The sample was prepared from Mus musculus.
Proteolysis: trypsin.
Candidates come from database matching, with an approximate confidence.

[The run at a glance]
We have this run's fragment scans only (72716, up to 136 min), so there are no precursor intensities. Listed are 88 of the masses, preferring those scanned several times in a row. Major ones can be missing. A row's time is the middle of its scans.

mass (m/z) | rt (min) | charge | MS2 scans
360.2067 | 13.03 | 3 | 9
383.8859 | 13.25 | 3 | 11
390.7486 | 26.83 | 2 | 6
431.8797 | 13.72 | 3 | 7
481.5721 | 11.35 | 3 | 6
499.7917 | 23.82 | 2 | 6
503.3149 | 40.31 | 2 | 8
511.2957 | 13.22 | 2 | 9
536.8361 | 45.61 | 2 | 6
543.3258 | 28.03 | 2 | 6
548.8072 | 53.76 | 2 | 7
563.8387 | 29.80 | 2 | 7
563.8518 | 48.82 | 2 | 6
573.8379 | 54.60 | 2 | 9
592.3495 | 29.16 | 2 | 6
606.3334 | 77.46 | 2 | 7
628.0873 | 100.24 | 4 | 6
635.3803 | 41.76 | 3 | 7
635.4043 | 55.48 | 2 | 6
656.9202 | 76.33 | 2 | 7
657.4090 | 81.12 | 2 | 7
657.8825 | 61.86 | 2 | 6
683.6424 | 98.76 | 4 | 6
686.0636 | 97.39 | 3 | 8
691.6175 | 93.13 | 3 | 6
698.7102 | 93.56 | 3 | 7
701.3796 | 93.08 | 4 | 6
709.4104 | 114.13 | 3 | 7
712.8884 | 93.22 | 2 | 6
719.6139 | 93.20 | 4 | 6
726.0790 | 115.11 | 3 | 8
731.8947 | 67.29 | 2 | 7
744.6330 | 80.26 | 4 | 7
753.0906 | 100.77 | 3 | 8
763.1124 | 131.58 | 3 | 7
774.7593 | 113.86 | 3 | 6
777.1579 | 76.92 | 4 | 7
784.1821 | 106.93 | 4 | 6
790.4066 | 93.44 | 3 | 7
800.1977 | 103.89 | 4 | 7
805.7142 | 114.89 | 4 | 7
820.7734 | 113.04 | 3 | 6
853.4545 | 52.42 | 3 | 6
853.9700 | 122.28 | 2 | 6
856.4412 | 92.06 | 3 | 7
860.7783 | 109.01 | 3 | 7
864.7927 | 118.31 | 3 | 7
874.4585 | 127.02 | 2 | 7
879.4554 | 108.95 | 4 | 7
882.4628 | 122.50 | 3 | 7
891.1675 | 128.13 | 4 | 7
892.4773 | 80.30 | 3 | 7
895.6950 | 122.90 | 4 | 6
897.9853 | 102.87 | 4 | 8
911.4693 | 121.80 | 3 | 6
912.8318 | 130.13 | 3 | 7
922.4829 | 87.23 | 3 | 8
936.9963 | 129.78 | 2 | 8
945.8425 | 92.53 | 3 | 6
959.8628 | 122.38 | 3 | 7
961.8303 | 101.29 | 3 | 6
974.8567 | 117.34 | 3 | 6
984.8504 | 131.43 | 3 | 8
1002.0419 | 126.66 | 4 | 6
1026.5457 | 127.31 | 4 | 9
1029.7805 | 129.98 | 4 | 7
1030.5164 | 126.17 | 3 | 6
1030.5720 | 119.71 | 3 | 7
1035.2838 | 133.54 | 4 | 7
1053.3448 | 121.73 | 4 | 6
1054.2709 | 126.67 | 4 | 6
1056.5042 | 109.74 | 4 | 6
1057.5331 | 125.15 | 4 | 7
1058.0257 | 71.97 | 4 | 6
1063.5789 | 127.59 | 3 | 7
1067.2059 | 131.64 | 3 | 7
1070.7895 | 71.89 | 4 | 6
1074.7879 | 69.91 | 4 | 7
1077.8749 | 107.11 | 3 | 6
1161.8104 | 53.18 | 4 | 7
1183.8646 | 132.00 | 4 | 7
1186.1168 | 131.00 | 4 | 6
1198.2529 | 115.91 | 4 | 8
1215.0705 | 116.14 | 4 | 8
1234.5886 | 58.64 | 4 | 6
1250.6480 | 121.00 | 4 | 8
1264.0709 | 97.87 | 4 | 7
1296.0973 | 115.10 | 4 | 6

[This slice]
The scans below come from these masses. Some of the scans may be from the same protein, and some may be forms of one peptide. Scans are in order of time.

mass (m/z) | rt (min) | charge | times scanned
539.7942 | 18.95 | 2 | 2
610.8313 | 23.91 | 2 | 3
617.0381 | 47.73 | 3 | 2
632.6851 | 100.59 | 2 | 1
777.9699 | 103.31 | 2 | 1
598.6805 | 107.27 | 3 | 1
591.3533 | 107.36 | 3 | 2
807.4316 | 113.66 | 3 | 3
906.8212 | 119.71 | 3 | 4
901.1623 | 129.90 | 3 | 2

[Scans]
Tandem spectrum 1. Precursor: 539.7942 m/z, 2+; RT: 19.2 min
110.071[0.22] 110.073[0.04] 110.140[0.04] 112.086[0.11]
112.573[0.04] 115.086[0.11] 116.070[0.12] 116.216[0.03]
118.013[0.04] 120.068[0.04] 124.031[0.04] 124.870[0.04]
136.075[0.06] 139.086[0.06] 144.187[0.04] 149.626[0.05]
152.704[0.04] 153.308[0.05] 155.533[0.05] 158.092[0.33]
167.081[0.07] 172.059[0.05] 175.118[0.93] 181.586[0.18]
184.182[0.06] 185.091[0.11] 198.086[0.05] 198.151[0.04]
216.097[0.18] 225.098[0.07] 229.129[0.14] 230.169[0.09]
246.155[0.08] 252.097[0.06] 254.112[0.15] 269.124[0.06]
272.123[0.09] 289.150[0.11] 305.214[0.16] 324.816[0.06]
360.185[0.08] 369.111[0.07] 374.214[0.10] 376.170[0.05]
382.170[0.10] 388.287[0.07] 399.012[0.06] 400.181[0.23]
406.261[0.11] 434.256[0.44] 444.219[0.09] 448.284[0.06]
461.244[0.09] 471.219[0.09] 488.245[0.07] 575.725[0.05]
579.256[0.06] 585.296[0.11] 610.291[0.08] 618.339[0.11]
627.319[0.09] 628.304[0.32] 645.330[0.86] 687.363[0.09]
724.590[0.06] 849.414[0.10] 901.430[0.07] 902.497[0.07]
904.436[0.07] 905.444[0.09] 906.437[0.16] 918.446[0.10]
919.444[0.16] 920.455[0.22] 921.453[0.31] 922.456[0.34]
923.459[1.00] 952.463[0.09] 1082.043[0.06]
Peak annotations: y1 175.118 | y2 246.155 | y3 374.214 | y4 461.244 | y6 645.330 | b1 434.256 | b3 618.339 | y1-NH3 158.092 | y2-NH3 229.129 | y4-NH3 444.219 | y6-H2O 627.319 | y6-NH3 628.304 | b4-H2O 687.363 | a1 406.261 | internal-PSS-H2O 254.112 | internal-PSS 272.123 | internal-PSSQ 400.181 | internal-PSSQA 471.219 | R-NH3 immonium 112.086 | tag ion 305.214
Matches:
  [TMTpro]-EPSSQAR	95%

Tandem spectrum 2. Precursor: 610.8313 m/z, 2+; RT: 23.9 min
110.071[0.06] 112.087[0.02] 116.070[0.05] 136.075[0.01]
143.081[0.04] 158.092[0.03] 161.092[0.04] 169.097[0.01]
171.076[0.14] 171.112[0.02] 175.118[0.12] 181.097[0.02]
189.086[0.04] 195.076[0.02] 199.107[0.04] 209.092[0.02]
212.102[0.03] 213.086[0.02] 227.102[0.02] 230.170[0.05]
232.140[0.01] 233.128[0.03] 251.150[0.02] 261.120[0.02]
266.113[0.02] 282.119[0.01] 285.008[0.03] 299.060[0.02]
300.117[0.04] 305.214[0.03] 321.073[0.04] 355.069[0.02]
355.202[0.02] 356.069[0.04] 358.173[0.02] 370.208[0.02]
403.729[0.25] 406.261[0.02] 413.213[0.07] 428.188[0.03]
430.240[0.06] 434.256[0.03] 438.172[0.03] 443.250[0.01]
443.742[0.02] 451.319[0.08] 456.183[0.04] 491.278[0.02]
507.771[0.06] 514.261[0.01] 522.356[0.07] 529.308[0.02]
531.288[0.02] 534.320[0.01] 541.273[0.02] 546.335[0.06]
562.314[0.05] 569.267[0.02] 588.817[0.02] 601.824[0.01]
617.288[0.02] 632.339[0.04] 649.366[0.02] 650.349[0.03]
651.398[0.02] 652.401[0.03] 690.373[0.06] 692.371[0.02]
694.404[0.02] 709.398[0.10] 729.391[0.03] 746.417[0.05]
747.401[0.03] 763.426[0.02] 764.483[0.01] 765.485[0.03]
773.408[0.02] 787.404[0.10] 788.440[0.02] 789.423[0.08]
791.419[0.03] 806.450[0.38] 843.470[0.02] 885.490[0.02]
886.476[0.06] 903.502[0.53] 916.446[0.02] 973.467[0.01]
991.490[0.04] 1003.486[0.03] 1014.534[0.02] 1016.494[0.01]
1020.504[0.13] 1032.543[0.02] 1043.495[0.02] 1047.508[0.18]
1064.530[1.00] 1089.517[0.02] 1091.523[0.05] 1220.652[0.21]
Peak annotations: y1 175.118 | y2 232.140 | y4 430.240 | y5 531.288 | y8 787.404 | b1 434.256 | b2 491.278 | b3 562.314 | b4 690.373 | b5 791.419 | y1-NH3 158.092 | y4-NH3 413.213 | y5-NH3 514.261 | b5-H2O 773.408 | a1 406.261 | a3 534.320 | a5 763.426 | parent-H2O++ 601.824 | parent 1220.652 | R-NH3 immonium 112.087 | tag ion 305.214
Matches:
  [TMTpro]-EGAQTPTGR	90%

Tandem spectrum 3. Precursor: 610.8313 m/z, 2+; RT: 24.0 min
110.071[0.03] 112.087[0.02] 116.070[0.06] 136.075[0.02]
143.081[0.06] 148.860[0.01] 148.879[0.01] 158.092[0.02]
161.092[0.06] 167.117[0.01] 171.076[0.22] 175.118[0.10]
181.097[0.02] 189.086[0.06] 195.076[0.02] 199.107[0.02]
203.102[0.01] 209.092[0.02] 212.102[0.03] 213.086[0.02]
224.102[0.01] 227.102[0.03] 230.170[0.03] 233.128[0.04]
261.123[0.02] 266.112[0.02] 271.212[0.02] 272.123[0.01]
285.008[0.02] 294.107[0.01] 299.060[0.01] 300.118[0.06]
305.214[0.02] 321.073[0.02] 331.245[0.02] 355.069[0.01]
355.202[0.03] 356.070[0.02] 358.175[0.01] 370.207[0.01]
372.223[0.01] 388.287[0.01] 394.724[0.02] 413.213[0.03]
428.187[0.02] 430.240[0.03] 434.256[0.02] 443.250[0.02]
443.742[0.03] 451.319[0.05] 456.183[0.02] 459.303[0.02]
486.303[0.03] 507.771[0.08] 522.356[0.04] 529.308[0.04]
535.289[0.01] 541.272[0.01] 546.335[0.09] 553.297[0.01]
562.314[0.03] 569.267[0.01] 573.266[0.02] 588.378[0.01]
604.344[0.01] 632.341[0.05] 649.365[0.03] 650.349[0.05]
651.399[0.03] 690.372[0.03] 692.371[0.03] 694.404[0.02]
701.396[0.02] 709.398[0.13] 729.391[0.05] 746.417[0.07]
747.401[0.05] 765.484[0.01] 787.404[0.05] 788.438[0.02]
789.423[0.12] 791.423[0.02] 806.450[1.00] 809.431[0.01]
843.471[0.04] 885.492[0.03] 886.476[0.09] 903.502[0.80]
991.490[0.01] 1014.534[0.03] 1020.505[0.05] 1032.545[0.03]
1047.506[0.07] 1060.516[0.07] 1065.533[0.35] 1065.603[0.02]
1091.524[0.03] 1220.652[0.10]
The same precursor as scan 2 and at about the same time. Recurring here: that scan's b1, b3, b4, b5, y1, y4 and y8.
Peak annotations: y1 175.118 | y4 430.240 | y8 787.404 | b1 434.256 | b3 562.314 | b4 690.372 | b5 791.423 | y1-NH3 158.092 | y4-NH3 413.213 | parent 1220.652 | R-NH3 immonium 112.087 | tag ion 305.214
Matches:
  [TMTpro]-EGAQTPTGR	90%

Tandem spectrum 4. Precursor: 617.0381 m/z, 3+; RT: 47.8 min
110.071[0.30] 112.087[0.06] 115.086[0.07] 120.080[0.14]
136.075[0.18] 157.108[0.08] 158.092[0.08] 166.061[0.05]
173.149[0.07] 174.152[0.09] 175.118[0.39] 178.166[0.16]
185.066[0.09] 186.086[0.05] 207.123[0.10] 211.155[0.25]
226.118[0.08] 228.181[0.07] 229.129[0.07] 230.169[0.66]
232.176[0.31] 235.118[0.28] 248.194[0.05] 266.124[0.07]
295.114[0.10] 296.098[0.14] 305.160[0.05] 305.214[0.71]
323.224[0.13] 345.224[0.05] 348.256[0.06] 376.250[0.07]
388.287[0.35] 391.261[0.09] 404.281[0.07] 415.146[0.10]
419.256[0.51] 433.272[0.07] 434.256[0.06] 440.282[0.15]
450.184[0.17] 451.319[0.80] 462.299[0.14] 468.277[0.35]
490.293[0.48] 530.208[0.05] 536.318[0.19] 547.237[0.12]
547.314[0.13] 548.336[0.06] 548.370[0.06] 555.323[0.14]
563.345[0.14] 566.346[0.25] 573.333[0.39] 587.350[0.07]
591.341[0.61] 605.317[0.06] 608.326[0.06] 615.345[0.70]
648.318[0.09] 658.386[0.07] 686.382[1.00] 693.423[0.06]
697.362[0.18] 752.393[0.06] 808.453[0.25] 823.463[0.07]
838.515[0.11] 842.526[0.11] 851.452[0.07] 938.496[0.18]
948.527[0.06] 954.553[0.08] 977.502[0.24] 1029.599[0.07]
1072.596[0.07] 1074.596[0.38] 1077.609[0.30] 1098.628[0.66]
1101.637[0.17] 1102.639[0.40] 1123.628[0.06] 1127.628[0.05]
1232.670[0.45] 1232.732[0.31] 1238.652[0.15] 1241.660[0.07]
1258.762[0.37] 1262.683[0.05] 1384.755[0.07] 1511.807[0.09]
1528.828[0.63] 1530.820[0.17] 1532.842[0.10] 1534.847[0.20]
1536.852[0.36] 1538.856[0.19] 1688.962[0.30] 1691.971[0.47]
Peak annotations: y1 451.319 | y2 566.346 | y5 1258.762 | b1 419.256 | b2 490.293 | b3 591.341 | b5 851.452 | y2-H2O 548.336 | b3-H2O 573.333 | a1 391.261 | a2 462.299 | a3 563.345 | a5 823.463 | internal-PYK[TMTpro] 693.423 | internal-PYK[TMTpro]D 808.453 | Y immonium 136.075 | tag ion 305.214
Matches:
  [TMTpro]-NATPYK[TMTpro]DK[TMTpro]	99%

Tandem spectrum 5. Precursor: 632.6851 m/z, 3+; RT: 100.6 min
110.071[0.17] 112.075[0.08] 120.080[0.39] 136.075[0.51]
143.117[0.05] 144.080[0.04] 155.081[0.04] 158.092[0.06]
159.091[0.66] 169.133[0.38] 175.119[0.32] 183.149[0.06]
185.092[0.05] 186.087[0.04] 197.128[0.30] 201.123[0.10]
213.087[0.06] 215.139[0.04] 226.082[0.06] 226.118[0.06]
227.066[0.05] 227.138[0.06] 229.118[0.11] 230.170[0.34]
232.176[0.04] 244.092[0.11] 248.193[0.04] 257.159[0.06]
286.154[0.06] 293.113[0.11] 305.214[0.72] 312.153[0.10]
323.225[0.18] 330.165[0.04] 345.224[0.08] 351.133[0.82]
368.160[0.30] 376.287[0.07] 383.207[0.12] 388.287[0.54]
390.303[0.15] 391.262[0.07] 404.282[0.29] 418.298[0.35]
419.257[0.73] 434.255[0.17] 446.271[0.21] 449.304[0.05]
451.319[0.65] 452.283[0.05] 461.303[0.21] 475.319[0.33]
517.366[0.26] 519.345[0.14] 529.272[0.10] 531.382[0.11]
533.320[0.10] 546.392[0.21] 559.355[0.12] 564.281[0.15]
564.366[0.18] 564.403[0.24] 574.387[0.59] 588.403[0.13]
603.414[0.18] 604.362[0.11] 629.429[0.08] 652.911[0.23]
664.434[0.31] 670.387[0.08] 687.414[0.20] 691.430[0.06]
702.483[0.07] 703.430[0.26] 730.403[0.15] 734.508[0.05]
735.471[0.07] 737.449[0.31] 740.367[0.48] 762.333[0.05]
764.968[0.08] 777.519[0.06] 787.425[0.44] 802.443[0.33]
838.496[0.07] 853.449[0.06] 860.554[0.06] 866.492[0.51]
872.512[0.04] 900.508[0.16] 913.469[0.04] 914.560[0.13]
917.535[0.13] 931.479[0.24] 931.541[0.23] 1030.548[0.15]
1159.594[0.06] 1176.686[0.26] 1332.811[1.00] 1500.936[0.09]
Peak annotations: y1 175.119 | y3 345.224 | y4 446.271 | y5 559.355 | y6 687.414 | y7 802.443 | y8 931.479 | y9 1030.548 | y10 1159.594 | b1 418.298 | b2 475.319 | b3 574.387 | b4 737.449 | b5 866.492 | y1-NH3 158.092 | y2-NH3 257.159 | y6-NH3 670.387 | y8-H2O 913.469 | a1 390.303 | a3 546.392 | a5 838.496 | Y immonium 136.075 | tag ion 305.214
Matches:
  [TMTpro]-LGVYEVEDQLTAVR	99%

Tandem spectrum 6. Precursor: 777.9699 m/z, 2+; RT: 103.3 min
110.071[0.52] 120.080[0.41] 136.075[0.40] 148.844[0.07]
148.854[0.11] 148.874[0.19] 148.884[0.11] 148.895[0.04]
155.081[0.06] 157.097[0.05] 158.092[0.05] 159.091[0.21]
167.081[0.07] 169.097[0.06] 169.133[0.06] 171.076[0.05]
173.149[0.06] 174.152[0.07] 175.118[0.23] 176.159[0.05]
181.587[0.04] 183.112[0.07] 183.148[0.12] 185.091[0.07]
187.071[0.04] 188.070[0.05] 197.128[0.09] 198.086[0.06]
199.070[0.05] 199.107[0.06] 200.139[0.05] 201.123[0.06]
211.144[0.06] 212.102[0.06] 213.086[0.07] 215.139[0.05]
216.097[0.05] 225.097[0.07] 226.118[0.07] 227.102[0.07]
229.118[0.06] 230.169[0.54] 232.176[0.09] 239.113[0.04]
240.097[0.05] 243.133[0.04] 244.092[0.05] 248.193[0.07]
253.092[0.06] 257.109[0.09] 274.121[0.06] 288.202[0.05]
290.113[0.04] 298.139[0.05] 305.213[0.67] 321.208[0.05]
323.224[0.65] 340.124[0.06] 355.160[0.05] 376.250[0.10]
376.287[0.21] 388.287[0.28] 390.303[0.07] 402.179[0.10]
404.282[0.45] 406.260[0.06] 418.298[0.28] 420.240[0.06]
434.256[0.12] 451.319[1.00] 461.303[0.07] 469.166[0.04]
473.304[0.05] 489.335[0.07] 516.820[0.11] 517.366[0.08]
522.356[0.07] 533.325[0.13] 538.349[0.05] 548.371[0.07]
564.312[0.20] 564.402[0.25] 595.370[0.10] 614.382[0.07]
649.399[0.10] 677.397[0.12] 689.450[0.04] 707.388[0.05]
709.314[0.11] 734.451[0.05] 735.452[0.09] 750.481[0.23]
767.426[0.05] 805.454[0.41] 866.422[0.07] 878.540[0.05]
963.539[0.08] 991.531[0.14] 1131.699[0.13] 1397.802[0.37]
Peak annotations: y1 451.319 | y2 564.402 | y3 750.481 | y4 878.540 | b1 404.282 | b2 564.312 | b3 677.397 | b4 805.454 | b5 991.531 | a1 376.287 | a3 649.399 | a5 963.539 | internal-C[Carbamidomethyl]LQ 402.179 | W immonium 159.091 | tag ion 305.213
Matches:
  [TMTpro]-VC[Carbamidomethyl]LQWLK[TMTpro]	98%

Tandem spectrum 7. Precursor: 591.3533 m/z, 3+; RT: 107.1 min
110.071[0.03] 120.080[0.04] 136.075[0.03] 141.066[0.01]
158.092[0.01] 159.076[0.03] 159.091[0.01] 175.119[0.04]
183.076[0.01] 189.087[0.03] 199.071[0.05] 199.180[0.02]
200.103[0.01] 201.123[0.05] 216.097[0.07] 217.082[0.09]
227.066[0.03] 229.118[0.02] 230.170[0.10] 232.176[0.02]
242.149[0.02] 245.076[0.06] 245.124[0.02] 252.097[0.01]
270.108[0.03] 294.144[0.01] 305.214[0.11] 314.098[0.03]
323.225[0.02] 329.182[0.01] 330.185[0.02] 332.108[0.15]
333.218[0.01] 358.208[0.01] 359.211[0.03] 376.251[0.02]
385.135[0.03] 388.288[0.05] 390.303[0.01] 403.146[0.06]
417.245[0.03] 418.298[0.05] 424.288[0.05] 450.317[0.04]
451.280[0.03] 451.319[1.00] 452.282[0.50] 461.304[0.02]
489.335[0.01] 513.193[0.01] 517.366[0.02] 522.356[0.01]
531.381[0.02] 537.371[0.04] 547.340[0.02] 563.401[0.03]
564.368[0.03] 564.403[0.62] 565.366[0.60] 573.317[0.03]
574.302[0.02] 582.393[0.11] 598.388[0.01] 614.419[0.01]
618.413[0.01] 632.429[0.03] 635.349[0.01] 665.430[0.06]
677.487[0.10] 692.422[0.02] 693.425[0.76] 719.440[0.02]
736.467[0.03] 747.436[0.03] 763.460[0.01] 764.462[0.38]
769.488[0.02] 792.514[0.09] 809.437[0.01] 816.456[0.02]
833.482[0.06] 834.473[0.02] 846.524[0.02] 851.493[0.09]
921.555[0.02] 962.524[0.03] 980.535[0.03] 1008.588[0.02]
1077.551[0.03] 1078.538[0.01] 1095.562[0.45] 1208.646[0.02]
Peak annotations: y1 451.319 | y2 564.403 | y3 677.487 | y4 792.514 | y5 921.555 | y6 1008.588 | b1 452.282 | b2 565.366 | b3 693.425 | b4 764.462 | b5 851.493 | b6 980.535 | b7 1095.562 | b8 1208.646 | b4-NH3 747.436 | b5-H2O 833.482 | b5-NH3 834.473 | b6-H2O 962.524 | b7-H2O 1077.551 | b7-NH3 1078.538 | a1 424.288 | a2 537.371 | a3 665.430 | a4 736.467 | internal-AS-H2O 141.066 | internal-AS 159.076 | internal-SE-CO 189.087 | internal-SE-H2O 199.071 | internal-QA 200.103 | internal-DL-CO 201.123 | internal-SE 217.082 | internal-ED-H2O 227.066 | internal-DL 229.118 | internal-LQ 242.149 | internal-ED 245.076 | internal-SED-H2O 314.098 | internal-SED 332.108 | internal-ASED 403.146 | F immonium 120.080 | tag ion 305.214
Matches:
  [TMTpro]-FLQASEDLLK[TMTpro]	99%

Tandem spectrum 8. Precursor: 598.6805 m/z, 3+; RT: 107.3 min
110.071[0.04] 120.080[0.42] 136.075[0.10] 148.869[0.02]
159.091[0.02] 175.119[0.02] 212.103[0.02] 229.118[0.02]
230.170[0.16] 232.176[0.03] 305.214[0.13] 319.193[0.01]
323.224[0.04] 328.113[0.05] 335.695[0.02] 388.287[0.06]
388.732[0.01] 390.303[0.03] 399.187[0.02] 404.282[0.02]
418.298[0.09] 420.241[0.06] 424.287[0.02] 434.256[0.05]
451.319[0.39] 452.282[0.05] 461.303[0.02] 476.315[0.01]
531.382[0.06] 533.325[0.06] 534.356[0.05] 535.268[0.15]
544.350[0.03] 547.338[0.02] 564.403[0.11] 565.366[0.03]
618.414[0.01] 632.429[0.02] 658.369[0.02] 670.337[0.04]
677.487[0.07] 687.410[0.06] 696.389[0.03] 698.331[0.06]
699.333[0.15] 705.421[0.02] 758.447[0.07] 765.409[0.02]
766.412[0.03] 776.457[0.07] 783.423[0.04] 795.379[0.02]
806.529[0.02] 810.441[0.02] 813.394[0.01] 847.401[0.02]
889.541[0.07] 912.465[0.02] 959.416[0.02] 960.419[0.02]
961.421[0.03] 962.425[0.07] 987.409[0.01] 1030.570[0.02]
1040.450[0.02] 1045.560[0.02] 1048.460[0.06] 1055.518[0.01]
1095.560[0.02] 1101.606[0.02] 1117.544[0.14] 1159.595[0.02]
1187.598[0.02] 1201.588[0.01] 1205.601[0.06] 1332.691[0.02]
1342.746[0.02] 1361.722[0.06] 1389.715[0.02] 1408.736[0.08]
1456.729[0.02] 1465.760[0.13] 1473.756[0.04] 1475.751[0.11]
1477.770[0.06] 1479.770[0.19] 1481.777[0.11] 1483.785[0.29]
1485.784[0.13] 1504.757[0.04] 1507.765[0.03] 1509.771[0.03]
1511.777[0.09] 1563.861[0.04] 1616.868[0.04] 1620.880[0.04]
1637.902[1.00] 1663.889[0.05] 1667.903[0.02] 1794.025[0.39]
Against scan 7, the neutral mass is about 21.98 Da heavier. Shared peaks include scan 7's b1, b2, y1, y2 and y3. Shifted by that mass: that scan's b7 to 1117.544, y6 to 1030.570.
Peak annotations: y1 451.319 | y2 564.403 | y3 677.487 | y6 1030.570 | y7 1101.606 | y9 1342.746 | b1 452.282 | b2 565.366 | b7 1117.544 | a1 424.287 | parent 1794.025 | F immonium 120.080 | tag ion 305.214
Matches:
  [TMTpro]-FLQASEDLLK[TMTpro] with a sodium ion in place of a proton (+21.982 Da) (unlocalised)	75%
  none of these	25%

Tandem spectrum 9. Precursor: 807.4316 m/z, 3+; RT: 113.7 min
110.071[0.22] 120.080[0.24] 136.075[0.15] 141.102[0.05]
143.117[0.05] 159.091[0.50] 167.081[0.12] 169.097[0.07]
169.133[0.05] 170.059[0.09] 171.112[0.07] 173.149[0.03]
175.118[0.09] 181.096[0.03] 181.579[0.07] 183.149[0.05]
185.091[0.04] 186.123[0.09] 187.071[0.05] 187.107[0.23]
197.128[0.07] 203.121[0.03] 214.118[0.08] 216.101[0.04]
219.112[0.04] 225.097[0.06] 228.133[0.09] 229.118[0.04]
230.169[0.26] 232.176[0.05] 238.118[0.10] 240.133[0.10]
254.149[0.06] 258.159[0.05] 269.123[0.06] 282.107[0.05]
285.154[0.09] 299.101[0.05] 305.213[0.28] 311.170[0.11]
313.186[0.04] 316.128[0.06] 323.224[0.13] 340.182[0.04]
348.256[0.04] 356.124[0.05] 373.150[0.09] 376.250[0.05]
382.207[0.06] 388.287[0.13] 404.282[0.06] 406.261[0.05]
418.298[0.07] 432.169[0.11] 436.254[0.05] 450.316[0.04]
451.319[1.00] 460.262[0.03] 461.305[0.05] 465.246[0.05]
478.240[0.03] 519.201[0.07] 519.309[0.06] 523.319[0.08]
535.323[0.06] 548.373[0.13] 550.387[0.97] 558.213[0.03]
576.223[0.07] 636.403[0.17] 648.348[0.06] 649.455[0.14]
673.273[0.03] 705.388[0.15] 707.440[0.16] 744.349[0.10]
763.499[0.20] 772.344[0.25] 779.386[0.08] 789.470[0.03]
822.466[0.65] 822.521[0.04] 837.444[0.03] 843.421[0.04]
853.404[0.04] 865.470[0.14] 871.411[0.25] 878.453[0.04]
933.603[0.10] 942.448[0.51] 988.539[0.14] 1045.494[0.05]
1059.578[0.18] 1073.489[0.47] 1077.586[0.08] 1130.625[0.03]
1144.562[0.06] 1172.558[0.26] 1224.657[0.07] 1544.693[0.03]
Peak annotations: y1 451.319 | y2 550.387 | y3 649.455 | y4 763.499 | y6 933.603 | b3 432.169 | b4 519.201 | b5 576.223 | b6 673.273 | b7 772.344 | b8 871.411 | b9 942.448 | b10 1073.489 | b11 1172.558 | b13++ 744.349 | b14 1544.693 | b5-H2O 558.213 | b8-H2O 853.404 | a8 843.421 | a10 1045.494 | a11 1144.562 | internal-VA-CO 143.117 | internal-PV-CO 169.133 | internal-VA 171.112 | internal-NV-CO 186.123 | internal-EG 187.071 | internal-PV 197.128 | internal-NV 214.118 | internal-HS 225.097 | internal-LN 228.133 | internal-GPV 254.149 | internal-GLN 285.154 | internal-NVV 313.186 | internal-WE 316.128 | internal-WEG 373.150 | H immonium 110.071 | Y immonium 136.075 | W immonium 159.091 | tag ion 305.213
Matches:
  YMHSGPVVAMVWEGLNVVK[TMTpro]	99%

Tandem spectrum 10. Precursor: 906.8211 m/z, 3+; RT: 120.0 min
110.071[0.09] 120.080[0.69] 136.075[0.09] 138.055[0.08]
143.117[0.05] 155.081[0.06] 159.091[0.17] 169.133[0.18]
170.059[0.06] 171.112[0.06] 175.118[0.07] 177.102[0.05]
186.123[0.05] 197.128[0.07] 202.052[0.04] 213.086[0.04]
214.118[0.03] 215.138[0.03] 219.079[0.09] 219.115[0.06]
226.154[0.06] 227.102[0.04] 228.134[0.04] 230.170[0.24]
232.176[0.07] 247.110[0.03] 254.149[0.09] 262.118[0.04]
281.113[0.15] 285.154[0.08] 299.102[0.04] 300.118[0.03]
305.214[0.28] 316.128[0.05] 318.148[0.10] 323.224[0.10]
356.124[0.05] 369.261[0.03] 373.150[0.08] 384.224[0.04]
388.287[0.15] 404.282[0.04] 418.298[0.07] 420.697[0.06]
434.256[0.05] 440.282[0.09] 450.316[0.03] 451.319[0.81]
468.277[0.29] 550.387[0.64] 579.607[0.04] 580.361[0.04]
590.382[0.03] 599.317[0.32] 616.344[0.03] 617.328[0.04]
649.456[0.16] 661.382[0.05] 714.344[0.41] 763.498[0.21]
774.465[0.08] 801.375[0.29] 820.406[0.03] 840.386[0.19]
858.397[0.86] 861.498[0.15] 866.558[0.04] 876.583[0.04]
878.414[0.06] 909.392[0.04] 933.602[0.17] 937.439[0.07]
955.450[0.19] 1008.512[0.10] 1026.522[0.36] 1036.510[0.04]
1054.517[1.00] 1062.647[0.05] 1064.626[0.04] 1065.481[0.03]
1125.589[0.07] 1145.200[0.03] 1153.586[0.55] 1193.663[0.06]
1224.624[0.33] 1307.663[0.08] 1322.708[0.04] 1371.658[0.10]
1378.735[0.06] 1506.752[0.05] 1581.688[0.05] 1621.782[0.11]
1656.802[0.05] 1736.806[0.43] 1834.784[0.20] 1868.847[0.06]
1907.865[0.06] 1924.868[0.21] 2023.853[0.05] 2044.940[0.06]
Peak annotations: y1 451.319 | y2 550.387 | y3 649.456 | y4 763.498 | y5 876.583 | y6 933.602 | y7 1062.647 | b1 468.277 | b2 599.317 | b3 714.344 | b4 801.375 | b5 858.397 | b6 955.450 | b7 1054.517 | b8 1153.586 | b9 1224.624 | b10 1371.658 | b12 1656.802 | b5-H2O 840.386 | b6-H2O 937.439 | b7-H2O 1036.510 | b10-CH4SO 1307.663 | a1 440.282 | a7 1026.522 | a8 1125.589 | internal-VA-CO 143.117 | internal-GP 155.081 | internal-PV-CO 169.133 | internal-VA 171.112 | internal-NV-CO 186.123 | internal-PV 197.128 | internal-NV 214.118 | internal-AM[Oxidation] 219.079 | internal-M[Oxidation]V-CO 219.115 | internal-LN 228.134 | internal-M[Oxidation]V 247.110 | internal-GPV 254.149 | internal-GLN 285.154 | internal-WE 316.128 | internal-VAM[Oxidation] 318.148 | internal-WEG 373.150 | internal-GLNV 384.224 | Y immonium 136.075 | W immonium 159.091 | tag ion 305.214
Matches:
  [TMTpro]-YMN[Deamidated]SGPVVAM[Oxidation]VWEGLNVVK[TMTpro]	98%

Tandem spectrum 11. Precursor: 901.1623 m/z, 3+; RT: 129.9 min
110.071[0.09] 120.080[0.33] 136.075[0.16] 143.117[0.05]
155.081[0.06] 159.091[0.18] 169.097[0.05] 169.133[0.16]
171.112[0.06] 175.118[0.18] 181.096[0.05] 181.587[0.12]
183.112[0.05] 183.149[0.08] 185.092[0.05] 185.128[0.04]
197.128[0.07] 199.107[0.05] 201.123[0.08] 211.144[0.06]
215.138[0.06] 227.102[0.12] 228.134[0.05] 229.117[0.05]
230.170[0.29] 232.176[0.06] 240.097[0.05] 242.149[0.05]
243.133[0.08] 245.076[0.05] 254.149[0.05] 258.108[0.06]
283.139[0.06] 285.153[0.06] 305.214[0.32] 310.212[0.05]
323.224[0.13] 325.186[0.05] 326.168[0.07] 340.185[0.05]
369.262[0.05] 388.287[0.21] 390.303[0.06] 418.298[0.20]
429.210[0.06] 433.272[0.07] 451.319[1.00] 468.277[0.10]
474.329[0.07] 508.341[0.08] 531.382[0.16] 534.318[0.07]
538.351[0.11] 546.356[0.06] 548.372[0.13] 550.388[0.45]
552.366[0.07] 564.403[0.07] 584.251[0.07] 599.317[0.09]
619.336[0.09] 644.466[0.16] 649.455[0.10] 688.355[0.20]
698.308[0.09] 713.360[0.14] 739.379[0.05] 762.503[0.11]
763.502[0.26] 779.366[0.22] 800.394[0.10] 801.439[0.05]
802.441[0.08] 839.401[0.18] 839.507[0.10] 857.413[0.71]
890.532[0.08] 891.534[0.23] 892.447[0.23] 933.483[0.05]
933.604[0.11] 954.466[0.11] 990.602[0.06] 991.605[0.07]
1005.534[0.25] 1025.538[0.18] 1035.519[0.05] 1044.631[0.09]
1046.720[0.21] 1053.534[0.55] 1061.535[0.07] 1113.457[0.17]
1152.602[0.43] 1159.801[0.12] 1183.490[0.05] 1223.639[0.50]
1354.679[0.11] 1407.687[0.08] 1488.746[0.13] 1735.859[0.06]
Compared with scan 10, this peptide measures about 16.98 Da lighter. Recurring here: that scan's b1, b2, y1, y2, y3, y4 and y6. Shifted by that mass: scan 10's b10 to 1354.679.
Peak annotations: y1 451.319 | y2 550.388 | y3 649.455 | y4 763.502 | y6 933.604 | b1 468.277 | b2 599.317 | b3 713.360 | b4 800.394 | b5 857.413 | b6 954.466 | b7 1053.534 | b8 1152.602 | b9 1223.639 | b10 1354.679 | y7-H2O 1044.631 | b5-H2O 839.401 | b7-H2O 1035.519 | a7 1025.538 | internal-VA-CO 143.117 | internal-GP 155.081 | internal-PV-CO 169.133 | internal-VA 171.112 | internal-PV 197.128 | internal-LN 228.134 | internal-GPV 254.149 | internal-GLN 285.153 | Y immonium 136.075 | W immonium 159.091 | tag ion 305.214
Matches:
  [TMTpro]-YMNSGPVVAMVWEGLNVVK[TMTpro]	99%

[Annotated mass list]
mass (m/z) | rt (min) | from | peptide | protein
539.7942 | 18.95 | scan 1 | [TMTpro]-EPSSQAR | Mdc1
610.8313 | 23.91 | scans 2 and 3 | [TMTpro]-EGAQTPTGR | Mdc1
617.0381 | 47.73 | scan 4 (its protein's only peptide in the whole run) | [TMTpro]-NATPYK[TMTpro]DK[TMTpro] | Lbr (rests on one peptide)
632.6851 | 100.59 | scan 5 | [TMTpro]-LGVYEVEDQLTAVR | Fap
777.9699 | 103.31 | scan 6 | [TMTpro]-VC[Carbamidomethyl]LQWLK[TMTpro] | Fap
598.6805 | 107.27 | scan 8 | [TMTpro]-FLQASEDLLK[TMTpro] with a sodium ion in place of a proton (+21.982 Da) (unlocalised) (uncertain) | Nme1nme2, if the peptide is right
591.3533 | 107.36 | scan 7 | [TMTpro]-FLQASEDLLK[TMTpro] | Nme1nme2
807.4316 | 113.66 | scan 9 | YMHSGPVVAMVWEGLNVVK[TMTpro] | Nme1nme2
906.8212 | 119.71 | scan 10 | [TMTpro]-YMN[Deamidated]SGPVVAM[Oxidation]VWEGLNVVK[TMTpro] | Nme1nme2
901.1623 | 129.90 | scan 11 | [TMTpro]-YMNSGPVVAMVWEGLNVVK[TMTpro] | Nme1nme2

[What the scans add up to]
- Scans 1, 2 and 3: 2 peptides of Mediator of DNA damage checkpoint protein 1 (Mdc1, Q5PSV9). These scans cover residues 619-627 and 1276-1282 of its 1707 residues.
- Scans 5 and 6: 2 peptides of Prolyl endopeptidase FAP (Fap, P97321). These scans cover residues 304-310 and 592-605 of its 761 residues.
- Scans 7, 9, 10 and 11: 3 peptides of Nucleoside diphosphate kinase (Nme1nme2, E9PZF0). These scans cover residues 40-49, 67-85 and 182-200 of its 267 residues. Scan 8 may belong here too.